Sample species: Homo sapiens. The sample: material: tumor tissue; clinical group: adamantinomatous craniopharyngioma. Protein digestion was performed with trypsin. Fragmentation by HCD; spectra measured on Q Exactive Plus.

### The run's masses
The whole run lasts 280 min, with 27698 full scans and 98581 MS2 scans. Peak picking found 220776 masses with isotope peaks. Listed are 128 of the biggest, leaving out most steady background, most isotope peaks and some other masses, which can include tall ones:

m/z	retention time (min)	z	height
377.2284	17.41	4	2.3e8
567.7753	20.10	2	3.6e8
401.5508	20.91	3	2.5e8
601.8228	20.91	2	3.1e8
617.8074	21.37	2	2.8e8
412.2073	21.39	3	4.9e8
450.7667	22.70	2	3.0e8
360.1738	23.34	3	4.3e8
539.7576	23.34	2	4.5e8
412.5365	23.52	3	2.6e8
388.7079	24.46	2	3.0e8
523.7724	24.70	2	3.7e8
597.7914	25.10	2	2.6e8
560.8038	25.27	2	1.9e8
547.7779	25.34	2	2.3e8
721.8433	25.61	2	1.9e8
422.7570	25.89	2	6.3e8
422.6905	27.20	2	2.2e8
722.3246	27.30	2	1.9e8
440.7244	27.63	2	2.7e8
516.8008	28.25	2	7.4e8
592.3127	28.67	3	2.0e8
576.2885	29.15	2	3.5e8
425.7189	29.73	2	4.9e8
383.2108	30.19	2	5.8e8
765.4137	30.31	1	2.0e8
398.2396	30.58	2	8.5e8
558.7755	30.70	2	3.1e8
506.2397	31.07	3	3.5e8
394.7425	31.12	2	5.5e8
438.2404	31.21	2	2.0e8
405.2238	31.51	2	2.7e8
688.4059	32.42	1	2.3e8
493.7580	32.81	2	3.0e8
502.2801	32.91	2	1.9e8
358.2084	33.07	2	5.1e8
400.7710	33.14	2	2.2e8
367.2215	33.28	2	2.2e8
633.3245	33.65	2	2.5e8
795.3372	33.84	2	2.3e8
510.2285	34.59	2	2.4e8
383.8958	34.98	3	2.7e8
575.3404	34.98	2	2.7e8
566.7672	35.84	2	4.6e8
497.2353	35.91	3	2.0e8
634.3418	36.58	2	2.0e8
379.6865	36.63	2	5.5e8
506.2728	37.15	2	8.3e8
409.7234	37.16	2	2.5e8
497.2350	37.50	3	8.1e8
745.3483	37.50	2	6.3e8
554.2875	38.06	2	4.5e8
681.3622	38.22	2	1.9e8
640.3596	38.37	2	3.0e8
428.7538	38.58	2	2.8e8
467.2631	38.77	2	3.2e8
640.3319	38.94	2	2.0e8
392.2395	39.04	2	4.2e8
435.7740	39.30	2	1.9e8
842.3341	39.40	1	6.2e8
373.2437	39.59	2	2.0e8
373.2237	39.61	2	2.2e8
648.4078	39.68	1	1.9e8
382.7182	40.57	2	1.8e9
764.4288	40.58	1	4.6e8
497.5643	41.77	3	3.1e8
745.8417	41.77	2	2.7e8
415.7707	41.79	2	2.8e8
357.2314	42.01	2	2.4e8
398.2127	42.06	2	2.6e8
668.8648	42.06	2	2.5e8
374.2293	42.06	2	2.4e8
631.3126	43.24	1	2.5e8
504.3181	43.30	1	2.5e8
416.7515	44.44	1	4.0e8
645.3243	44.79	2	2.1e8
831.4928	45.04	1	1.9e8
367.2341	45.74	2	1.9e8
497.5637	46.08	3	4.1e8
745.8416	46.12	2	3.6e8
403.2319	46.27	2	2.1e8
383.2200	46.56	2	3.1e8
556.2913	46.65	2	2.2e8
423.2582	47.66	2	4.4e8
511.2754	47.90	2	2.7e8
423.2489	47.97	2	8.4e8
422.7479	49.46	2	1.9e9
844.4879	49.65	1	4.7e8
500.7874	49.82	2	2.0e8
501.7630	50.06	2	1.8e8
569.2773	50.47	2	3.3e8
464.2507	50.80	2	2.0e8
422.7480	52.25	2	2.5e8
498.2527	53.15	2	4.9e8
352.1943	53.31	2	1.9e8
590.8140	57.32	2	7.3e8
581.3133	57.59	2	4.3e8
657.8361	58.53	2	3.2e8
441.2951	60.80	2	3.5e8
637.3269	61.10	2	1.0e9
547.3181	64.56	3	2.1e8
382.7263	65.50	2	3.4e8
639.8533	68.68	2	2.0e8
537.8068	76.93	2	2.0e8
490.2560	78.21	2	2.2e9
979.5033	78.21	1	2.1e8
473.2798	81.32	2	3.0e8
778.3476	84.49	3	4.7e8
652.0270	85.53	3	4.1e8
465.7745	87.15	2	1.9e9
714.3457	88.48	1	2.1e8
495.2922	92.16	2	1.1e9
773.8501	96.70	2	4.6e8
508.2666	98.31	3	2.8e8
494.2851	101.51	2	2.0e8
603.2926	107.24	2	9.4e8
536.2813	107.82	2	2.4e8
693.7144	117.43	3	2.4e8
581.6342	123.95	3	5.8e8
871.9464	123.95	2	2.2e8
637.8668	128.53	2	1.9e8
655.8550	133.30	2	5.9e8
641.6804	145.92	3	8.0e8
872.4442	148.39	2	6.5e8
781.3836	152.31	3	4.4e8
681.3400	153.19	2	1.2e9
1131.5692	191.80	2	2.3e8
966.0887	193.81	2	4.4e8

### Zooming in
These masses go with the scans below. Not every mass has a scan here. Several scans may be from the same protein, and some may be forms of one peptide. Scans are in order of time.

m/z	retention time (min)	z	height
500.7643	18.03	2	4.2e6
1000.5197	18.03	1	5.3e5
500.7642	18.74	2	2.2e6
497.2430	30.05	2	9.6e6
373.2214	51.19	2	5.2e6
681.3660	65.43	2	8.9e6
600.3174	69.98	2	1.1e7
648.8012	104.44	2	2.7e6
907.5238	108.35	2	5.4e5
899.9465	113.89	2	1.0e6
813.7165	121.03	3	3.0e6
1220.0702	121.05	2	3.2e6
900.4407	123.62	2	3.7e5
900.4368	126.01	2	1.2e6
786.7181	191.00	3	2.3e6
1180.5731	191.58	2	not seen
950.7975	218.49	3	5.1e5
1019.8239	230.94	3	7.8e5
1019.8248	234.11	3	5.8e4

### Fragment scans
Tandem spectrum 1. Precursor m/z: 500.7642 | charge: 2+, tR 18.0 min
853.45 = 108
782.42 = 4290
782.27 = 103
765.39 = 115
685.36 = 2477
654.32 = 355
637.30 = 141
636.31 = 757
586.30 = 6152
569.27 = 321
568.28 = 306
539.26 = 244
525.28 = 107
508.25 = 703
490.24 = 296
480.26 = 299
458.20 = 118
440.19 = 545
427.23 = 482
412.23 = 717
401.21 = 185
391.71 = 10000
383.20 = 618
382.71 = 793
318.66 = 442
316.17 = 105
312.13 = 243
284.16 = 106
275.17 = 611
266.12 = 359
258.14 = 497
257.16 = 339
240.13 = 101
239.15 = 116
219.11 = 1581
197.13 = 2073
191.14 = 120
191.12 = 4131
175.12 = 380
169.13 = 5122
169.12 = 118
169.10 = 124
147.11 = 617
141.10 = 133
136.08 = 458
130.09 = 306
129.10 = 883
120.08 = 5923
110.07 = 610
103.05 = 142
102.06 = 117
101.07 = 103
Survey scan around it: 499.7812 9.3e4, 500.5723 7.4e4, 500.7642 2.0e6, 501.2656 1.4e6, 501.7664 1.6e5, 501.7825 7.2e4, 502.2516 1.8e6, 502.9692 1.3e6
Fragment ions: y(1) +K at 147.11 | y(2) +Q at 275.17 | y(3) +H at 412.23 | y(5) +SS at 586.30 | y(6) +V at 685.36 | y(7) +P at 782.42 | y(7)(2+) at 391.71 | y(8) +A at 853.45 | y(8)(2+) at 427.23 | b(2) +FA at 219.11 | b(3) +P at 316.17 | y(1)-H2O at 129.10 | y(1)-NH3 at 130.09 | y(2)-H2O at 257.16 | y(2)-NH3 at 258.14 | y(5)-H2O at 568.28 | y(5)-NH3 at 569.27 | y(7)-NH3 at 765.39 | y(7)-H2O(2+) at 382.71 | y(7)-NH3(2+) at 383.20 | a(2) at 191.12 | internal-AP-CO at 141.10 | internal-AP at 169.10 | internal-PV-CO at 169.13 | internal-PV at 197.13 | internal-HQ at 266.12 | internal-PVS at 284.16 | internal-SSH at 312.13 | internal-SSHQ at 440.19 | internal-PVSSH at 508.25 | internal-PVSSHQ at 636.31 | imm(Q) at 101.07 | imm(H) at 110.07 | imm(F) at 120.08
Peptide matches:
1) FAPVSSHQK - 99%

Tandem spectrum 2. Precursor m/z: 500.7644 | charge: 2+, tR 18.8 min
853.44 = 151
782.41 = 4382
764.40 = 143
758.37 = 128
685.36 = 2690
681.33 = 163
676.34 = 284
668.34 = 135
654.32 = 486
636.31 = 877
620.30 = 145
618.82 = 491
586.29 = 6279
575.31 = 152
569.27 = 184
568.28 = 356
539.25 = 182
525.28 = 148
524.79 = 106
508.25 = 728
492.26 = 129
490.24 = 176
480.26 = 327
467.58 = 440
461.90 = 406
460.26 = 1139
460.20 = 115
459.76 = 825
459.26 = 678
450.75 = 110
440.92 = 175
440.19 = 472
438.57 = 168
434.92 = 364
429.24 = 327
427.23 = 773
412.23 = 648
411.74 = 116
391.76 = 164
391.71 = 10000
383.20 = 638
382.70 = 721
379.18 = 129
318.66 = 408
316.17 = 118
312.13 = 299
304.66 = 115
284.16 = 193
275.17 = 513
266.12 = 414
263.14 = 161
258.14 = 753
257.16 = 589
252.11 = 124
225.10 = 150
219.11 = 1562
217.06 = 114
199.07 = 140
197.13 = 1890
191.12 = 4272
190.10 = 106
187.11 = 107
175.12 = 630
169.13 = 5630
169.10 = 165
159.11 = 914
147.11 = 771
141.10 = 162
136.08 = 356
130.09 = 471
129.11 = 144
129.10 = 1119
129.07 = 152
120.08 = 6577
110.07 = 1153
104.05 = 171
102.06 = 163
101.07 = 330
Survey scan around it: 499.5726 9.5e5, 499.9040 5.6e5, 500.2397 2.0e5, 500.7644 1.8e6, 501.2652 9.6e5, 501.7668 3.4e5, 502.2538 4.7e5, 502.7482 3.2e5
Same precursor as scan 1. The peaks in common include that scan's y(1), y(2), y(3), y(5), y(6), y(7), y(7)(2+) and y(8)(2+).
Fragment ions: y(1) +K at 147.11 | y(2) +Q at 275.17 | y(3) +H at 412.23 | y(5) +SS at 586.29 | y(6) +V at 685.36 | y(7) +P at 782.41 | y(7)(2+) at 391.71 | y(8)(2+) +A at 427.23 | b(2) +FA at 219.11 | b(3) +P at 316.17 | y(1)-H2O at 129.10 | y(1)-NH3 at 130.09 | y(2)-H2O at 257.16 | y(2)-NH3 at 258.14 | y(5)-H2O at 568.28 | y(5)-NH3 at 569.27 | y(7)-H2O at 764.40 | y(7)-H2O(2+) at 382.70 | y(7)-NH3(2+) at 383.20 | a(2) at 191.12 | internal-AP-CO at 141.10 | internal-VS-CO at 159.11 | internal-AP at 169.10 | internal-PV-CO at 169.13 | internal-VS at 187.11 | internal-PV at 197.13 | internal-SH at 225.10 | internal-HQ at 266.12 | internal-PVS at 284.16 | internal-SSH at 312.13 | internal-SSHQ at 440.19 | internal-PVSSH at 508.25 | internal-PVSSHQ at 636.31 | imm(Q) at 101.07 | imm(H) at 110.07 | imm(F) at 120.08
Peptide matches:
1) FAPVSSHQK - 99%

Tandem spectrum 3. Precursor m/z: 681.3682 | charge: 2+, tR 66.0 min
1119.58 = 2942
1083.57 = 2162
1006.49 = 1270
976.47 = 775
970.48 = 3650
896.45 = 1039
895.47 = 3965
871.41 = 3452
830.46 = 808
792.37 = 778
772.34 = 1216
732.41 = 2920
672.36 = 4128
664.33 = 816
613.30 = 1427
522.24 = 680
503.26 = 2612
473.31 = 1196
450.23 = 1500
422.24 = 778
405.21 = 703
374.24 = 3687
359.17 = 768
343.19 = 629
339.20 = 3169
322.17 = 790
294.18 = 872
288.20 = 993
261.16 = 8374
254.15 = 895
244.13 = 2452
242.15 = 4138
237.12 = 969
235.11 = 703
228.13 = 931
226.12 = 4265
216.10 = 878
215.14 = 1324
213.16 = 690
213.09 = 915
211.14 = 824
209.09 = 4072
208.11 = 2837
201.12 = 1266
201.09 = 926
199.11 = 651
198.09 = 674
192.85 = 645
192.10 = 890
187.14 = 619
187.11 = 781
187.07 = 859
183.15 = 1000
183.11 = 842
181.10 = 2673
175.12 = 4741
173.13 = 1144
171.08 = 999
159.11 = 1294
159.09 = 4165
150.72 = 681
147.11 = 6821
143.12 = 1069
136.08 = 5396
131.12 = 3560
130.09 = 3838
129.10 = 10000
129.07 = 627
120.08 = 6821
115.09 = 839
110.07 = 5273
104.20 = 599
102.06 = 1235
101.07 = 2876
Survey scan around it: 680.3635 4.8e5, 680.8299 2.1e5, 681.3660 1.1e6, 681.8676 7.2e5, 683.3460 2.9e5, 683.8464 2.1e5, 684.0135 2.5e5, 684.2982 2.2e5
Fragment ions: y(1) +K at 147.11 | y(2) +N at 261.16 | y(3) +I at 374.24 | y(4) +V at 473.31 | y(6) +C[Carbamidomethyl]V at 732.41 | y(7) +Y at 895.47 | b(2) +QP at 226.12 | b(3) +I at 339.20 | y(1)-H2O at 129.10 | y(1)-NH3 at 130.09 | y(2)-NH3 at 244.13 | y(8)-NH3 at 1006.49 | y(9)-NH3 at 1119.58 | b(2)-H2O at 208.11 | b(2)-NH3 at 209.09 | b(3)-NH3 at 322.17 | b(4)-NH3 at 450.23 | b(5)-NH3 at 613.30 | b(6)-H2O at 772.34 | b(7)-H2O at 871.41 | b(8)-H2O at 970.48 | b(9)-H2O at 1083.57 | a(1) at 101.07 | p-H2O(2+) at 672.36 | internal-PI-CO at 183.15 | internal-PI at 211.14 | internal-VI at 213.16 | internal-IN at 228.13 | internal-IQ at 242.15 | internal-C[Carbamidomethyl]VV at 359.17 | internal-IQY at 405.21 | imm(Y) at 136.08
Peptide matches:
1) QPIQYC[Carbamidomethyl]VVINK - 99%

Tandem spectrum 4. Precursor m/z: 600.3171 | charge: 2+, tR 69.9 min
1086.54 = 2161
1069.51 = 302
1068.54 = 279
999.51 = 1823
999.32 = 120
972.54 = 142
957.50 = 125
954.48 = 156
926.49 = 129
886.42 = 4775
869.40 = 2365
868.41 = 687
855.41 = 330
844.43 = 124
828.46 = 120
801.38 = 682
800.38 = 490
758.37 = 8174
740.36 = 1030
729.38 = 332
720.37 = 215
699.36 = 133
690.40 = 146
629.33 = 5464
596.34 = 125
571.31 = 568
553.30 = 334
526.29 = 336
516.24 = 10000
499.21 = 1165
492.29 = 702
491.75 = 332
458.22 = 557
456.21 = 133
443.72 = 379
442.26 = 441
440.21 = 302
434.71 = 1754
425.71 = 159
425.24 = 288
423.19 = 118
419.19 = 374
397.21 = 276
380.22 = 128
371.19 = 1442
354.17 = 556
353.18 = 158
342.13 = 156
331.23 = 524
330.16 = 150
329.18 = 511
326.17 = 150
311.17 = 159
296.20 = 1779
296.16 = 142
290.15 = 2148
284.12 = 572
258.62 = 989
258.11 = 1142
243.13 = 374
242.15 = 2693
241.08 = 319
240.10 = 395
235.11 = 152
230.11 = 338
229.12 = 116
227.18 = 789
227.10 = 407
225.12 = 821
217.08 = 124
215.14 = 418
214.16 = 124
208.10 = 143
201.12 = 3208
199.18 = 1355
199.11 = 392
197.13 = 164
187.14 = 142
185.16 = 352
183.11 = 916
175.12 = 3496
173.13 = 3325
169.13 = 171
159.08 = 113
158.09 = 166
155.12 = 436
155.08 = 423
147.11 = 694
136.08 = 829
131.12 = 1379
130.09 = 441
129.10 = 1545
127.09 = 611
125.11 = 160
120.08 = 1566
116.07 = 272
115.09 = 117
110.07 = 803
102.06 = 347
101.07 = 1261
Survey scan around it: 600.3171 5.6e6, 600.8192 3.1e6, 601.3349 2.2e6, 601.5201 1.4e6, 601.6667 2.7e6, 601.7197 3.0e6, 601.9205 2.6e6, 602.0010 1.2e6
Fragment ions: y(1) +R at 175.12 | y(2) +D at 290.15 | y(3) +E at 419.19 | y(4) +P at 516.24 | y(5) +L at 629.33 | y(6) +E at 758.37 | y(7)(2+) +Q at 443.72 | y(8) +L at 999.51 | y(9) +S at 1086.54 | b(2) +LS at 201.12 | b(4) +LQ at 442.26 | b(5) +E at 571.31 | y(1)-NH3 at 158.09 | y(4)-NH3 at 499.21 | y(6)-H2O at 740.36 | y(7)-H2O at 868.41 | y(7)-NH3 at 869.40 | y(7)-H2O(2+) at 434.71 | y(8)-NH3(2+) at 491.75 | y(9)-H2O at 1068.54 | y(9)-NH3 at 1069.51 | b(2)-H2O at 183.11 | b(3)-H2O at 296.20 | b(4)-NH3 at 425.24 | b(5)-H2O at 553.30 | a(2) at 173.13 | internal-PE-CO at 199.11 | internal-LQ-CO at 214.16 | internal-EL-CO at 215.14 | internal-EL-H2O at 225.12 | internal-PE at 227.10 | internal-QE-CO at 230.11 | internal-QE-H2O at 240.10 | internal-LQ at 242.15 | internal-EL at 243.13 | internal-QE at 258.11 | internal-SLQ-H2O at 311.17 | internal-SLQ at 329.18 | internal-PED at 342.13 | internal-LQE-H2O at 353.18 | internal-LQE at 371.19 | internal-SLQE at 458.22 | imm(Q) at 101.07 | imm(E) at 102.06
Peptide matches:
1) LSLQELPEDR - 99%

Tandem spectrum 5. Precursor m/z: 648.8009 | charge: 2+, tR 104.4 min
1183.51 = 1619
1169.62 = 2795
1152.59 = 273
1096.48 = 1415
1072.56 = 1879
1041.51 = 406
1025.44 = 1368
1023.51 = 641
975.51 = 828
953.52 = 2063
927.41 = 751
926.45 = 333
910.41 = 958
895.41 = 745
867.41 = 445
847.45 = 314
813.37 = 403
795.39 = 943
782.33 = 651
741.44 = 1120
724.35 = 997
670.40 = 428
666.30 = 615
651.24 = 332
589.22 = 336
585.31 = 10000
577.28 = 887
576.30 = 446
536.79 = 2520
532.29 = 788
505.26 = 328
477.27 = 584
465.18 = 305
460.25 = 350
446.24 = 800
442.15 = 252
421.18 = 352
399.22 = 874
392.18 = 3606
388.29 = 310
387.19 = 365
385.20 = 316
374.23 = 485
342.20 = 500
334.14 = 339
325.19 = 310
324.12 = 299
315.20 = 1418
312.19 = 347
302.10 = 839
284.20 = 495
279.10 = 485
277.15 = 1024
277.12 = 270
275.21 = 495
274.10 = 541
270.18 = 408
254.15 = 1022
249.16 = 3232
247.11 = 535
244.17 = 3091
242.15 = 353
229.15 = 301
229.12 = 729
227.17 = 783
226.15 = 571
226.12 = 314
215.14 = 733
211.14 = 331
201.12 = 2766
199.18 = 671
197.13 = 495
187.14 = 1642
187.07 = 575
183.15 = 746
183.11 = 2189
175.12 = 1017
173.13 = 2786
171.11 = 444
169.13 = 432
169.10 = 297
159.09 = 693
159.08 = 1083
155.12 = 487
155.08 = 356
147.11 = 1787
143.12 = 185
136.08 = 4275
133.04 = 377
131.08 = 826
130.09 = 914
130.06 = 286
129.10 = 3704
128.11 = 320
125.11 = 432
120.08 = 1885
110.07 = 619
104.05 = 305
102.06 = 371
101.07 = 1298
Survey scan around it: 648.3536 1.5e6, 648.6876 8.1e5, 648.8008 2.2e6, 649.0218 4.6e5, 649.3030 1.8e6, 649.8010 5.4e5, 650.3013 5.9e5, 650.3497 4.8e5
Fragment ions: y(1) +K at 147.11 | y(2) +P at 244.17 | y(3) +A at 315.20 | y(4) +M at 446.24 | y(5) +M at 577.28 | y(6) +F at 724.35 | y(7) +A at 795.39 | y(8) +D at 910.41 | y(9) +D at 1025.44 | y(10) +A at 1096.48 | y(11) +S at 1183.51 | b(2) +LS at 201.12 | b(4) +AD at 387.19 | y(1)-H2O at 129.10 | y(1)-NH3 at 130.09 | y(2)-H2O at 226.15 | b(2)-H2O at 183.11 | b(3)-H2O at 254.15 | a(2) at 173.13 | internal-SAD at 274.10 | internal-ADD at 302.10 | internal-DAF at 334.14 | internal-DAFM at 465.18 | imm(M) at 104.05 | imm(F) at 120.08
Peptide matches:
1) LSADDAFMMAPK - 99%

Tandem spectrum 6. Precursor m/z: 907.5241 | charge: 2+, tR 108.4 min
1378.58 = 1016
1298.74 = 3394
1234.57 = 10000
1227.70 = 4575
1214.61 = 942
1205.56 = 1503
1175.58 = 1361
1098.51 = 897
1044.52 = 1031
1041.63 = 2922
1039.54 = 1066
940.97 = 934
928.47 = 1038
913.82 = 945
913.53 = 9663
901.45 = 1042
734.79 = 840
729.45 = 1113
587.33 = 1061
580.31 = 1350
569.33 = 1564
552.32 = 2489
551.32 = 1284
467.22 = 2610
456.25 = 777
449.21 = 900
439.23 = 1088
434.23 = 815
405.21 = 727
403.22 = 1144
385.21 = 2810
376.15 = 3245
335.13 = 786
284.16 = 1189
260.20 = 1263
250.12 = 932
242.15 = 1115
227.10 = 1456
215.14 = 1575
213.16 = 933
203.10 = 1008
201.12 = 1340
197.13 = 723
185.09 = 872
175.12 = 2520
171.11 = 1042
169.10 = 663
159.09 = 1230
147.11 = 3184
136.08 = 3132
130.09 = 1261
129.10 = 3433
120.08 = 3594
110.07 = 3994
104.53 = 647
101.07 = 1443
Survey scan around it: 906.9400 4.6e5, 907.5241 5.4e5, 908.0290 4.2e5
Fragment ions: y(1) +K at 147.11 | y(2) +L at 260.20 | y(7) at 729.45 | y(9) +PS at 913.53 | y(10) +K at 1041.63 | y(11) +W at 1227.70 | y(12) +A at 1298.74 | b(2) +TT at 203.10 | b(4) +VT at 403.22 | b(6) +LA at 587.33 | y(1)-H2O at 129.10 | y(1)-NH3 at 130.09 | b(2)-H2O at 185.09 | b(3)-H2O at 284.16 | b(4)-H2O at 385.21 | b(6)-H2O at 569.33 | imm(W) at 159.09
Peptide matches:
1) TTVTLAWKPSPTASLLK - 99%

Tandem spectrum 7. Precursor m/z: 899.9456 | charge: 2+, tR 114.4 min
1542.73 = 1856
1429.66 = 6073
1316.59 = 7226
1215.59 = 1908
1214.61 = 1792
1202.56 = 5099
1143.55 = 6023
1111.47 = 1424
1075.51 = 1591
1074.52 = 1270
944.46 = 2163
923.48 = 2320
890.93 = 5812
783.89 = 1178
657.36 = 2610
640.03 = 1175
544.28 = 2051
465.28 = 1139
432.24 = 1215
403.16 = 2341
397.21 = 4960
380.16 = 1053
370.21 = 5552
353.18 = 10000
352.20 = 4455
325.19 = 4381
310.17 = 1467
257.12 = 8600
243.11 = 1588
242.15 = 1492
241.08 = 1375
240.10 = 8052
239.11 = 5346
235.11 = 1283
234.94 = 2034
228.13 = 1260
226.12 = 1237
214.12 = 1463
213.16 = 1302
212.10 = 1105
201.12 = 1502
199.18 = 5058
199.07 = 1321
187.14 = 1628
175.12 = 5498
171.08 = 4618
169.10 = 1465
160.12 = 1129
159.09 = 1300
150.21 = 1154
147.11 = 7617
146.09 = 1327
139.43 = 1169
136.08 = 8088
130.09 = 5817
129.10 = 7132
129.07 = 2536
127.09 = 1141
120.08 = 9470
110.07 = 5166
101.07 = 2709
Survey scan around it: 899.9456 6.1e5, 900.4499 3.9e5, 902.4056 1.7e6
Fragment ions: y(1) +K at 147.11 | y(2) +Y at 310.17 | y(3) +S at 397.21 | y(4) +F at 544.28 | y(5) +L at 657.36 | y(8) +GTE at 944.46 | y(10) +EE at 1202.56 | y(11) +N at 1316.59 | y(12) +I at 1429.66 | b(2) +QQ at 257.12 | b(3) +I at 370.21 | y(1)-H2O at 129.10 | y(1)-NH3 at 130.09 | b(2)-H2O at 239.11 | b(2)-NH3 at 240.10 | b(3)-H2O at 352.20 | b(3)-NH3 at 353.18 | b(4)-H2O at 465.28 | a(1) at 101.07 | p-H2O(2+) at 890.93 | internal-IN at 228.13 | internal-FS at 235.11 | internal-QI at 242.15 | imm(F) at 120.08 | imm(Y) at 136.08
Peptide matches:
1) QQIINEEGTELFSYK - 99%

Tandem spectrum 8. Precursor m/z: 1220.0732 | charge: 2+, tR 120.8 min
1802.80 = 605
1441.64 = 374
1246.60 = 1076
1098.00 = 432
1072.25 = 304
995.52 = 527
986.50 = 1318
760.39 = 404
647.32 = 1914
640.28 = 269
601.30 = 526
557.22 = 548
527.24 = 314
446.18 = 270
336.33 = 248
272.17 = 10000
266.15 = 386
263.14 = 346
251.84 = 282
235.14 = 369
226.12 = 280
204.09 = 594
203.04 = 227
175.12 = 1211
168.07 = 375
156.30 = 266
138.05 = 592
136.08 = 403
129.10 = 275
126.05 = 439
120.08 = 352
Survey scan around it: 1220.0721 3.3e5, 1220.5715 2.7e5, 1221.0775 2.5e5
Fragment ions: y(1) +R at 175.12 | y(2) +P at 272.17 | y(5) +PYD at 647.32 | y(6) +L at 760.39 | y(8) +PE at 986.50 | y(10) +PY at 1246.60 | y(15) at 1802.80 | b(2) +VY at 263.14 | a(2) at 235.14 | internal-QP at 226.12 | internal-PESDQ at 557.22 | imm(Y) at 136.08
Peptide matches:
1) VYATTTPESDQPYPELPYDPR - 90%

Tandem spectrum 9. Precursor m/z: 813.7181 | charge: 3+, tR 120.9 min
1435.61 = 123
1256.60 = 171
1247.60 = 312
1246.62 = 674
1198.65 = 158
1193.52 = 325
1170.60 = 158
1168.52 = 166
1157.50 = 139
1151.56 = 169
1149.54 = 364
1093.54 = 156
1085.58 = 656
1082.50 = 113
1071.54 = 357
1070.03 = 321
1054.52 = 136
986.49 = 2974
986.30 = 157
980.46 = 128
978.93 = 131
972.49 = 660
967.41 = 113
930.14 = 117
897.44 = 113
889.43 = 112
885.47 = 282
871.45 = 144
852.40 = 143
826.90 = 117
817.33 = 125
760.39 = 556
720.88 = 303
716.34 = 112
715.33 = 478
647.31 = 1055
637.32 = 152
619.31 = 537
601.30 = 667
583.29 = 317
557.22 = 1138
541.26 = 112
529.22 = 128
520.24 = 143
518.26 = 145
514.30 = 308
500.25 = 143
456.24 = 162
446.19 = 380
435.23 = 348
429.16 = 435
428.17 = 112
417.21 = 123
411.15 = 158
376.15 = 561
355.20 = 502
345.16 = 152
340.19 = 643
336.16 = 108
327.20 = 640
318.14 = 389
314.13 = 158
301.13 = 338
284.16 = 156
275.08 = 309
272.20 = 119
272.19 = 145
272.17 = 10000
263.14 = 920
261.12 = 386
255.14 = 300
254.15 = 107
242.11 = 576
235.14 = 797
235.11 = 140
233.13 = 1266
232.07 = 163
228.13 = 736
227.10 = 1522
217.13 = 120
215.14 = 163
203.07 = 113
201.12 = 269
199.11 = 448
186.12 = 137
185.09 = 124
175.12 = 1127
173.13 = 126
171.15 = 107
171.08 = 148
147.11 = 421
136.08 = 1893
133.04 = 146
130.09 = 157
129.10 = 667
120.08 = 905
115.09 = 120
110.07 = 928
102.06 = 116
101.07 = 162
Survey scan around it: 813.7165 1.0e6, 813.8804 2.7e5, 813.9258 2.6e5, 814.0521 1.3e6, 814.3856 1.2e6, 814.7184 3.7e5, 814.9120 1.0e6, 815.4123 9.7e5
Same neutral mass as scan 8, at another charge and at about the same time. Shared peaks include that scan's b(2), y(1), y(2), y(5), y(6), y(8) and y(10).
Fragment ions: y(1) +R at 175.12 | y(2) +P at 272.17 | y(5) +PYD at 647.31 | y(6) +L at 760.39 | y(7) +E at 889.43 | y(8) +P at 986.49 | y(9) +Y at 1149.54 | y(10) +P at 1246.62 | b(2) +VY at 263.14 | b(4) +AT at 435.23 | b(6) +TT at 637.32 | b(11) at 1193.52 | y(2)-NH3 at 255.14 | y(7)-H2O at 871.45 | b(4)-H2O at 417.21 | b(5)-H2O at 518.26 | b(6)-H2O at 619.31 | b(13)-H2O at 1435.61 | a(2) at 235.14 | internal-TP at 199.11 | internal-SD at 203.07 | internal-PE at 227.10 | internal-PY-CO at 233.13 | internal-YA at 235.11 | internal-PY at 261.12 | internal-PES at 314.13 | internal-YAT-H2O at 318.14 | internal-YAT at 336.16 | internal-PEL at 340.19 | internal-PYD at 376.15 | internal-SDQP at 428.17 | internal-PESD at 429.16 | internal-PESDQ at 557.22 | internal-PELPYD at 715.33 | imm(Q) at 101.07 | imm(E) at 102.06 | imm(Y) at 136.08
Peptide matches:
1) VYATTTPESDQPYPELPYDPR - 99%

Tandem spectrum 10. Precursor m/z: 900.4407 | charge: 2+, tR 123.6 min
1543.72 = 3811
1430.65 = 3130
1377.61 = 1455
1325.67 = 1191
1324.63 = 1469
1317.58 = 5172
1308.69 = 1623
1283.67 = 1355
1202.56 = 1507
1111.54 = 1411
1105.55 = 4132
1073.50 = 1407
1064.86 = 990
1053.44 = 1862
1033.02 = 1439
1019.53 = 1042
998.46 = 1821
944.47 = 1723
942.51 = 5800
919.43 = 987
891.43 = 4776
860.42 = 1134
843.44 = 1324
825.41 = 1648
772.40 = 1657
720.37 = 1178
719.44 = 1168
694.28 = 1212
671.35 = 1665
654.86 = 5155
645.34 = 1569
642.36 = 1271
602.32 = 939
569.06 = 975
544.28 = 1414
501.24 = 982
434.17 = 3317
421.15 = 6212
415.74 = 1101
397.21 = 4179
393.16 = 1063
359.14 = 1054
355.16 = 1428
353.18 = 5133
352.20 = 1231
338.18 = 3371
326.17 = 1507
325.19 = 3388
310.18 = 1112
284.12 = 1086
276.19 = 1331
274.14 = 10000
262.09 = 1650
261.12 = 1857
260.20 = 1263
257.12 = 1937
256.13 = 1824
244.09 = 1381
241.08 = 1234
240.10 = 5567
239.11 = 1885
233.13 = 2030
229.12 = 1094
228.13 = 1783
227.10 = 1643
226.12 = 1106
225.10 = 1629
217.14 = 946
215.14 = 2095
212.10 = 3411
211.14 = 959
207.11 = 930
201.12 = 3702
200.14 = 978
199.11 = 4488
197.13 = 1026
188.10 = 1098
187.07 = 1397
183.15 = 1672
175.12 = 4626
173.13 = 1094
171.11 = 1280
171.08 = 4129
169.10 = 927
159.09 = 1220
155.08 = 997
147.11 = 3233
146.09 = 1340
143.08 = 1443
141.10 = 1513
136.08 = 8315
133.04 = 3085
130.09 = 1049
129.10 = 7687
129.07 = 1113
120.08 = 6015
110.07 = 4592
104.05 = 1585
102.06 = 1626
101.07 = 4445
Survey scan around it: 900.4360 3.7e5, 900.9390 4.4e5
Against scan 7, the neutral mass is about 0.99 Da heavier. The peaks in common include that scan's b(2), y(1), y(2), y(3), y(4), y(8) and y(10). Moved by the same mass: scan 7's y(11) to 1317.58, y(12) to 1430.65.
Fragment ions: y(1) +K at 147.11 | y(2) +Y at 310.18 | y(3) +S at 397.21 | y(4) +F at 544.28 | y(8) at 944.47 | y(9) +E at 1073.50 | y(10) +E at 1202.56 | y(11) +N[Deamidated] at 1317.58 | y(12) +I at 1430.65 | b(2) +QQ at 257.12 | y(1)-H2O at 129.10 | y(1)-NH3 at 130.09 | b(2)-H2O at 239.11 | b(2)-NH3 at 240.10 | b(3)-H2O at 352.20 | b(3)-NH3 at 353.18 | a(1) at 101.07 | p-H2O(2+) at 891.43 | imm(E) at 102.06 | imm(F) at 120.08 | imm(Y) at 136.08
Peptide matches:
1) QQIIN[Deamidated]EEGTELFSYK - 99%

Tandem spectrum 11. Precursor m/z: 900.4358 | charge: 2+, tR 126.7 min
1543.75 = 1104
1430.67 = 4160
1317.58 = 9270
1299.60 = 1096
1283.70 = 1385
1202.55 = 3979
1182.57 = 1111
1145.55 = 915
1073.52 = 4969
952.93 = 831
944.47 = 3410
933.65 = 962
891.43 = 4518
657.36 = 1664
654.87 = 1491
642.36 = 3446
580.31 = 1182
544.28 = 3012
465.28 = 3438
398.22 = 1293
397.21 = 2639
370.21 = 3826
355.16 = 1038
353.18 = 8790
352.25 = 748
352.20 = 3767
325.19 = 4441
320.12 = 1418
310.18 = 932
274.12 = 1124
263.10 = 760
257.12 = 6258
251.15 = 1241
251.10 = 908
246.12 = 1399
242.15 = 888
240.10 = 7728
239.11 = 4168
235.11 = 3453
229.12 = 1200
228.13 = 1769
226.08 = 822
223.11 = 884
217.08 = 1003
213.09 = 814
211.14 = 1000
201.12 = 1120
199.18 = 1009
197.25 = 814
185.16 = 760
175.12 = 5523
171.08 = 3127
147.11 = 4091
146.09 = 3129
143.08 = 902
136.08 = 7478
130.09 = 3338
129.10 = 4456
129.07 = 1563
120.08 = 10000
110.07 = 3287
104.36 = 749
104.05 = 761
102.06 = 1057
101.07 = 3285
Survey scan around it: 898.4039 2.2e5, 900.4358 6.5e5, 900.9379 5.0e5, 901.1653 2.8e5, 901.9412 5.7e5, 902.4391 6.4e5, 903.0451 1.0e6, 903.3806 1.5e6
Same precursor as scan 10, but 3 min later. Recurring here: scan 10's y(2), y(3), y(4), y(8), y(9), y(10), y(11) and y(12).
Fragment ions: y(1) +K at 147.11 | y(2) +Y at 310.18 | y(3) +S at 397.21 | y(4) +F at 544.28 | y(5) +L at 657.36 | y(8) +GTE at 944.47 | y(9) +E at 1073.52 | y(10) +E at 1202.55 | y(11) +N[Deamidated] at 1317.58 | y(12) +I at 1430.67 | y(13) +I at 1543.75 | b(2) +QQ at 257.12 | b(3) +I at 370.21 | y(1)-H2O at 129.10 | y(1)-NH3 at 130.09 | b(2)-H2O at 239.11 | b(2)-NH3 at 240.10 | b(3)-H2O at 352.20 | b(3)-NH3 at 353.18 | b(4)-H2O at 465.28 | b(5)-H2O at 580.31 | a(1) at 101.07 | p-H2O(2+) at 891.43 | internal-IN[Deamidated]-CO at 201.12 | internal-SY-CO at 223.11 | internal-IN[Deamidated] at 229.12 | internal-FS at 235.11 | internal-QI at 242.15 | internal-SY at 251.10 | imm(E) at 102.06 | imm(F) at 120.08 | imm(Y) at 136.08
Peptide matches:
1) QQIIN[Deamidated]EEGTELFSYK - 99%

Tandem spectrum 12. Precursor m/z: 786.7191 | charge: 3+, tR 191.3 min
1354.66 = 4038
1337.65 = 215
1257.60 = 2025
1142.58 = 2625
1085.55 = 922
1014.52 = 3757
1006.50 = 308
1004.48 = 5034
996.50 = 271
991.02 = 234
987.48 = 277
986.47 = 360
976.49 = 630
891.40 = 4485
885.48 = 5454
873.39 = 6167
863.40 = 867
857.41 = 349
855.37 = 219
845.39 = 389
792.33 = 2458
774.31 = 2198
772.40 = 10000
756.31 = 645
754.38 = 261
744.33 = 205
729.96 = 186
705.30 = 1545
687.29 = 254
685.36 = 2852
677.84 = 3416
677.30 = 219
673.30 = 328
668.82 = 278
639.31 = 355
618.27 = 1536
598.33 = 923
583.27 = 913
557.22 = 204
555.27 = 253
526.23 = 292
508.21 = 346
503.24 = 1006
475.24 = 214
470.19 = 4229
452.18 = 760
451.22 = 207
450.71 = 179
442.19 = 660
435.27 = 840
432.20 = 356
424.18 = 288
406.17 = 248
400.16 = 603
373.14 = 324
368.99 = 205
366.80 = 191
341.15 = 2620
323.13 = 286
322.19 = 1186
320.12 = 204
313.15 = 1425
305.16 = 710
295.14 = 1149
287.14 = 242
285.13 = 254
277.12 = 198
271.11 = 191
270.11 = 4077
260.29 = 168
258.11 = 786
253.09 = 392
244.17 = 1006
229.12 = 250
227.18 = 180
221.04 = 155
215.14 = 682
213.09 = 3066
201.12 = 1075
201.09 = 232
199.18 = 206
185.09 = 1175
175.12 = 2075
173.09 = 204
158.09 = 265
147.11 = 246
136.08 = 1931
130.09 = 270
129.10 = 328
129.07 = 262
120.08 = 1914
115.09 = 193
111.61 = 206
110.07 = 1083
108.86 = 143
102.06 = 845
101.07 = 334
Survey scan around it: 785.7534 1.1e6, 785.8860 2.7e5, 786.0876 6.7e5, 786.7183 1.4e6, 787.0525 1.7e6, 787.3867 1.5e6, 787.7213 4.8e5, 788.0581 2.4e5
Fragment ions: y(1) +R at 175.12 | y(2) +F at 322.19 | y(3) +L at 435.27 | y(4) +Y at 598.33 | y(5) +S at 685.36 | y(6) +S at 772.40 | y(7) +I at 885.48 | y(8) +E at 1014.52 | y(9) +A at 1085.55 | y(10) +G at 1142.58 | y(11) +D at 1257.60 | y(12) +P at 1354.66 | y(12)(2+) at 677.84 | b(4) at 503.24 | b(5) +D at 618.27 | b(6) +S at 705.30 | b(7) +S at 792.33 | b(8) +V at 891.40 | b(9) +I at 1004.48 | y(1)-NH3 at 158.09 | y(2)-NH3 at 305.16 | y(12)-NH3 at 1337.65 | b(6)-H2O at 687.29 | b(8)-H2O at 873.39 | b(9)-H2O at 986.47 | a(4) at 475.24 | a(8) at 863.40 | a(9) at 976.49 | internal-GA-CO at 101.07 | internal-GA at 129.07 | internal-AE-CO at 173.09 | internal-PD-CO at 185.09 | internal-AE at 201.09 | internal-IS at 201.12 | internal-PD at 213.09 | internal-HD at 253.09 | internal-GAE at 258.11 | internal-PDG at 270.11 | internal-FH at 285.13 | internal-PDGA at 341.15 | internal-DGAE at 373.14 | internal-FHD at 400.16 | internal-FFH at 432.20 | internal-ISSY at 451.22 | internal-PDGAE at 470.19 | internal-PDGAEI at 583.27 | imm(E) at 102.06 | imm(H) at 110.07 | imm(F) at 120.08 | imm(Y) at 136.08
Peptide matches:
1) AFFHDSSVIPDGAEISSYLFR - 99%

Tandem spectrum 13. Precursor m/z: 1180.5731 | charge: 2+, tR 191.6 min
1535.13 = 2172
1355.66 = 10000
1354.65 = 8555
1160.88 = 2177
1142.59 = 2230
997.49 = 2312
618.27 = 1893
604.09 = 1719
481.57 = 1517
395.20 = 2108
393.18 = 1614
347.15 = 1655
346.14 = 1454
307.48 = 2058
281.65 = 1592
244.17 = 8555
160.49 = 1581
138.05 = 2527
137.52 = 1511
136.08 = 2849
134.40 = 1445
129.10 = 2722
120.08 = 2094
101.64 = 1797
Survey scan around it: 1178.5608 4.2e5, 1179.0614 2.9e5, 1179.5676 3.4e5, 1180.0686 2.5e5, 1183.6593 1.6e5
Fragment ions: y(10) at 1142.59 | y(12) +PD at 1354.65 | b(5) at 618.27 | y(8)-NH3 at 997.49 | imm(F) at 120.08 | imm(Y) at 136.08 | y(12) isotope at 1355.66
Peptide matches:
1) AFFHDSSVIPDGAEISSYLFR selected as M+2 - 60%

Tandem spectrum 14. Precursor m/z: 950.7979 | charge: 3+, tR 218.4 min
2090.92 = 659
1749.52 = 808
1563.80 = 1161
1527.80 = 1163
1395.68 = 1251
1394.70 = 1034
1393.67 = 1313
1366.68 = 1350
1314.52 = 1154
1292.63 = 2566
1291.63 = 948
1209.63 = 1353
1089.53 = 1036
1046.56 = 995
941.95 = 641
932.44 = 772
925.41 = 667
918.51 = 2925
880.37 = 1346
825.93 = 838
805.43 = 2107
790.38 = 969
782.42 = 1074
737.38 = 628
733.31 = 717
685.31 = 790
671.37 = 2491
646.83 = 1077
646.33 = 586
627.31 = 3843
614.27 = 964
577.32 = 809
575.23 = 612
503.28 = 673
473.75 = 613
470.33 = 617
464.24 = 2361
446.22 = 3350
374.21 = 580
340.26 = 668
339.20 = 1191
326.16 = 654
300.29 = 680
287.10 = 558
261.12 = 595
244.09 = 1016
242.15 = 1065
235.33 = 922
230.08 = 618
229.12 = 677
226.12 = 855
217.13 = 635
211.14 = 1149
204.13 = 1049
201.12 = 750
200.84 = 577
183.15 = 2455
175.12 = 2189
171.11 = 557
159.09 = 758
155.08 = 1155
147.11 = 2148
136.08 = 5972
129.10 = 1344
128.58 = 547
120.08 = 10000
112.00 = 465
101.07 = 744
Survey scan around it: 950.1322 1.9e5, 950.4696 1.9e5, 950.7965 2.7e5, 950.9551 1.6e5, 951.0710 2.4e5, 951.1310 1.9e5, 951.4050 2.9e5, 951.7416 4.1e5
Fragment ions: y(1) +K at 147.11 | y(4) +STE at 464.24 | y(5) +L at 577.32 | y(7) +DL at 805.43 | y(8) +L at 918.51 | y(9) +Q at 1046.56 | y(10) +Y at 1209.63 | y(14) at 1563.80 | y(14)(2+) at 782.42 | y(15)(2+) +S at 825.93 | b(3) +GND at 287.10 | y(1)-H2O at 129.10 | y(4)-H2O at 446.22 | imm(Q) at 101.07 | imm(F) at 120.08 | imm(Y) at 136.08
Peptide matches:
1) GNDVEYFISSSSPSGLYQLDLLSTEK selected as M+1 - 90%

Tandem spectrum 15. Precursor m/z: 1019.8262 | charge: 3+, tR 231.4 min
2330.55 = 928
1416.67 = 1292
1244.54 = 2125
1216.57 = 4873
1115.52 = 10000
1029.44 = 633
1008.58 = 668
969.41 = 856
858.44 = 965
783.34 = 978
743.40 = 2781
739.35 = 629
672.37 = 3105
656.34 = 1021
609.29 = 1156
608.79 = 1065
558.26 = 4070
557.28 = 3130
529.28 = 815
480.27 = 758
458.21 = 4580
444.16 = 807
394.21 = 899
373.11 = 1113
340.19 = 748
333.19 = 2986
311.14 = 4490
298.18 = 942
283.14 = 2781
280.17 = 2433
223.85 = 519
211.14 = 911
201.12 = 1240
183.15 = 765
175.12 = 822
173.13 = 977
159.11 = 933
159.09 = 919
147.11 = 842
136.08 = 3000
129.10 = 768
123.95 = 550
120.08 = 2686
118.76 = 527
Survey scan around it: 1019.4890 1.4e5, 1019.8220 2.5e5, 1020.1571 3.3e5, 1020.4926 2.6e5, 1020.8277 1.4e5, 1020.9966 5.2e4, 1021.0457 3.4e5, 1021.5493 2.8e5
Fragment ions: y(1) +K at 147.11 | y(2) +W at 333.19 | y(5) +PLE at 672.37 | y(6) +A at 743.40 | y(7) +D at 858.44 | y(9) +PC[Carbamidomethyl] at 1115.52 | y(9)(2+) at 558.26 | y(10) +T at 1216.57 | y(10)(2+) at 608.79 | y(12) +TV at 1416.67 | b(2) +YF at 311.14 | b(3) +F at 458.21 | b(4) +V at 557.28 | b(5) +V at 656.34 | b(8) +EED at 1029.44 | b(10) +NT at 1244.54 | y(1)-H2O at 129.10 | a(2) at 283.14 | a(4) at 529.28 | internal-LS-CO at 173.13 | internal-PL-CO at 183.15 | internal-LS at 201.12 | internal-PL at 211.14 | internal-PLS-H2O at 280.17 | internal-PLS at 298.18 | internal-PLE at 340.19 | internal-PC[Carbamidomethyl]D at 373.11 | internal-FFV at 394.21 | internal-PC[Carbamidomethyl]DA at 444.16 | imm(F) at 120.08 | imm(Y) at 136.08 | imm(W) at 159.09 | y(10)(2+) isotope at 609.29
Peptide matches:
1) YFFVVEEDNTPLSVTVTPC[Carbamidomethyl]DAPLEWK selected as M+1 - 99%

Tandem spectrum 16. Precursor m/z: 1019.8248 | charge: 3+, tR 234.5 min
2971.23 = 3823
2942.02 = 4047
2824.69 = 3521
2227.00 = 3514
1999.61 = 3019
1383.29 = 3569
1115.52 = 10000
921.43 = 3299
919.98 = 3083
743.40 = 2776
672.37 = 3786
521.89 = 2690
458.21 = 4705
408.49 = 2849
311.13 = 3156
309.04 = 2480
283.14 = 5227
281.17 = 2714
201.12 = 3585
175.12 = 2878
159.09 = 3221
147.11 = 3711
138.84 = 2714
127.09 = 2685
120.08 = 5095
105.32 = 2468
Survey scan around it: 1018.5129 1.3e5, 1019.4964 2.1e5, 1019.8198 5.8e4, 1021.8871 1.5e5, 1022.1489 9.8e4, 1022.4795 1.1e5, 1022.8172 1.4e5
Fragment ions: y(1) +K at 147.11 | y(5) at 672.37 | y(6) +A at 743.40 | y(9) +PC[Carbamidomethyl]D at 1115.52 | b(2) +YF at 311.13 | b(3) +F at 458.21 | a(2) at 283.14 | internal-LS at 201.12 | imm(F) at 120.08 | imm(W) at 159.09
Peptide matches:
1) YFFVVEEDNTPLSVTVTPC[Carbamidomethyl]DAPLEWK selected as M+1 - 55%

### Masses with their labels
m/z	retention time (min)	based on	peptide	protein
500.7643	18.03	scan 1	FAPVSSHQK	NDNF
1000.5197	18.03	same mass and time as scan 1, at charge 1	FAPVSSHQK	NDNF
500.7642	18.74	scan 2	FAPVSSHQK	NDNF
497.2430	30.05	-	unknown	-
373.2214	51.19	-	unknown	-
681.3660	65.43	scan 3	QPIQYC[Carbamidomethyl]VVINK	NDNF
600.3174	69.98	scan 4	LSLQELPEDR	NDNF
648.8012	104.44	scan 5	LSADDAFMMAPK	NDNF
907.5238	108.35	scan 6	TTVTLAWKPSPTASLLK	NDNF
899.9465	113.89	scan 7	QQIINEEGTELFSYK	NDNF
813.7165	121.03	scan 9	VYATTTPESDQPYPELPYDPR	NDNF
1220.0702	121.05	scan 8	VYATTTPESDQPYPELPYDPR	NDNF
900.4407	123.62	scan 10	QQIIN[Deamidated]EEGTELFSYK	NDNF
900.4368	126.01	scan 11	QQIIN[Deamidated]EEGTELFSYK	NDNF
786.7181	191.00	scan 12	AFFHDSSVIPDGAEISSYLFR	NDNF
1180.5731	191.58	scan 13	AFFHDSSVIPDGAEISSYLFR selected as M+2 (uncertain)	NDNF, if the peptide is right
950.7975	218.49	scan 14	GNDVEYFISSSSPSGLYQLDLLSTEK selected as M+1	NDNF
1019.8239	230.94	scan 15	YFFVVEEDNTPLSVTVTPC[Carbamidomethyl]DAPLEWK selected as M+1	NDNF
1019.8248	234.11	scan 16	YFFVVEEDNTPLSVTVTPC[Carbamidomethyl]DAPLEWK selected as M+1 (uncertain)	NDNF, if the peptide is right

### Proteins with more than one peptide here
- Scans 1, 2, 3, 4, 5, 6, 7, 8, 9, 10, 11, 12, 14 and 15: 10 peptides of Protein NDNF (NDNF, Q8TB73). These scans cover residues 38-58, 64-99, 115-155, 161-181, 190-217, 231-242 and 365-373 of its 568 residues. Scans 13 and 16 may belong here too.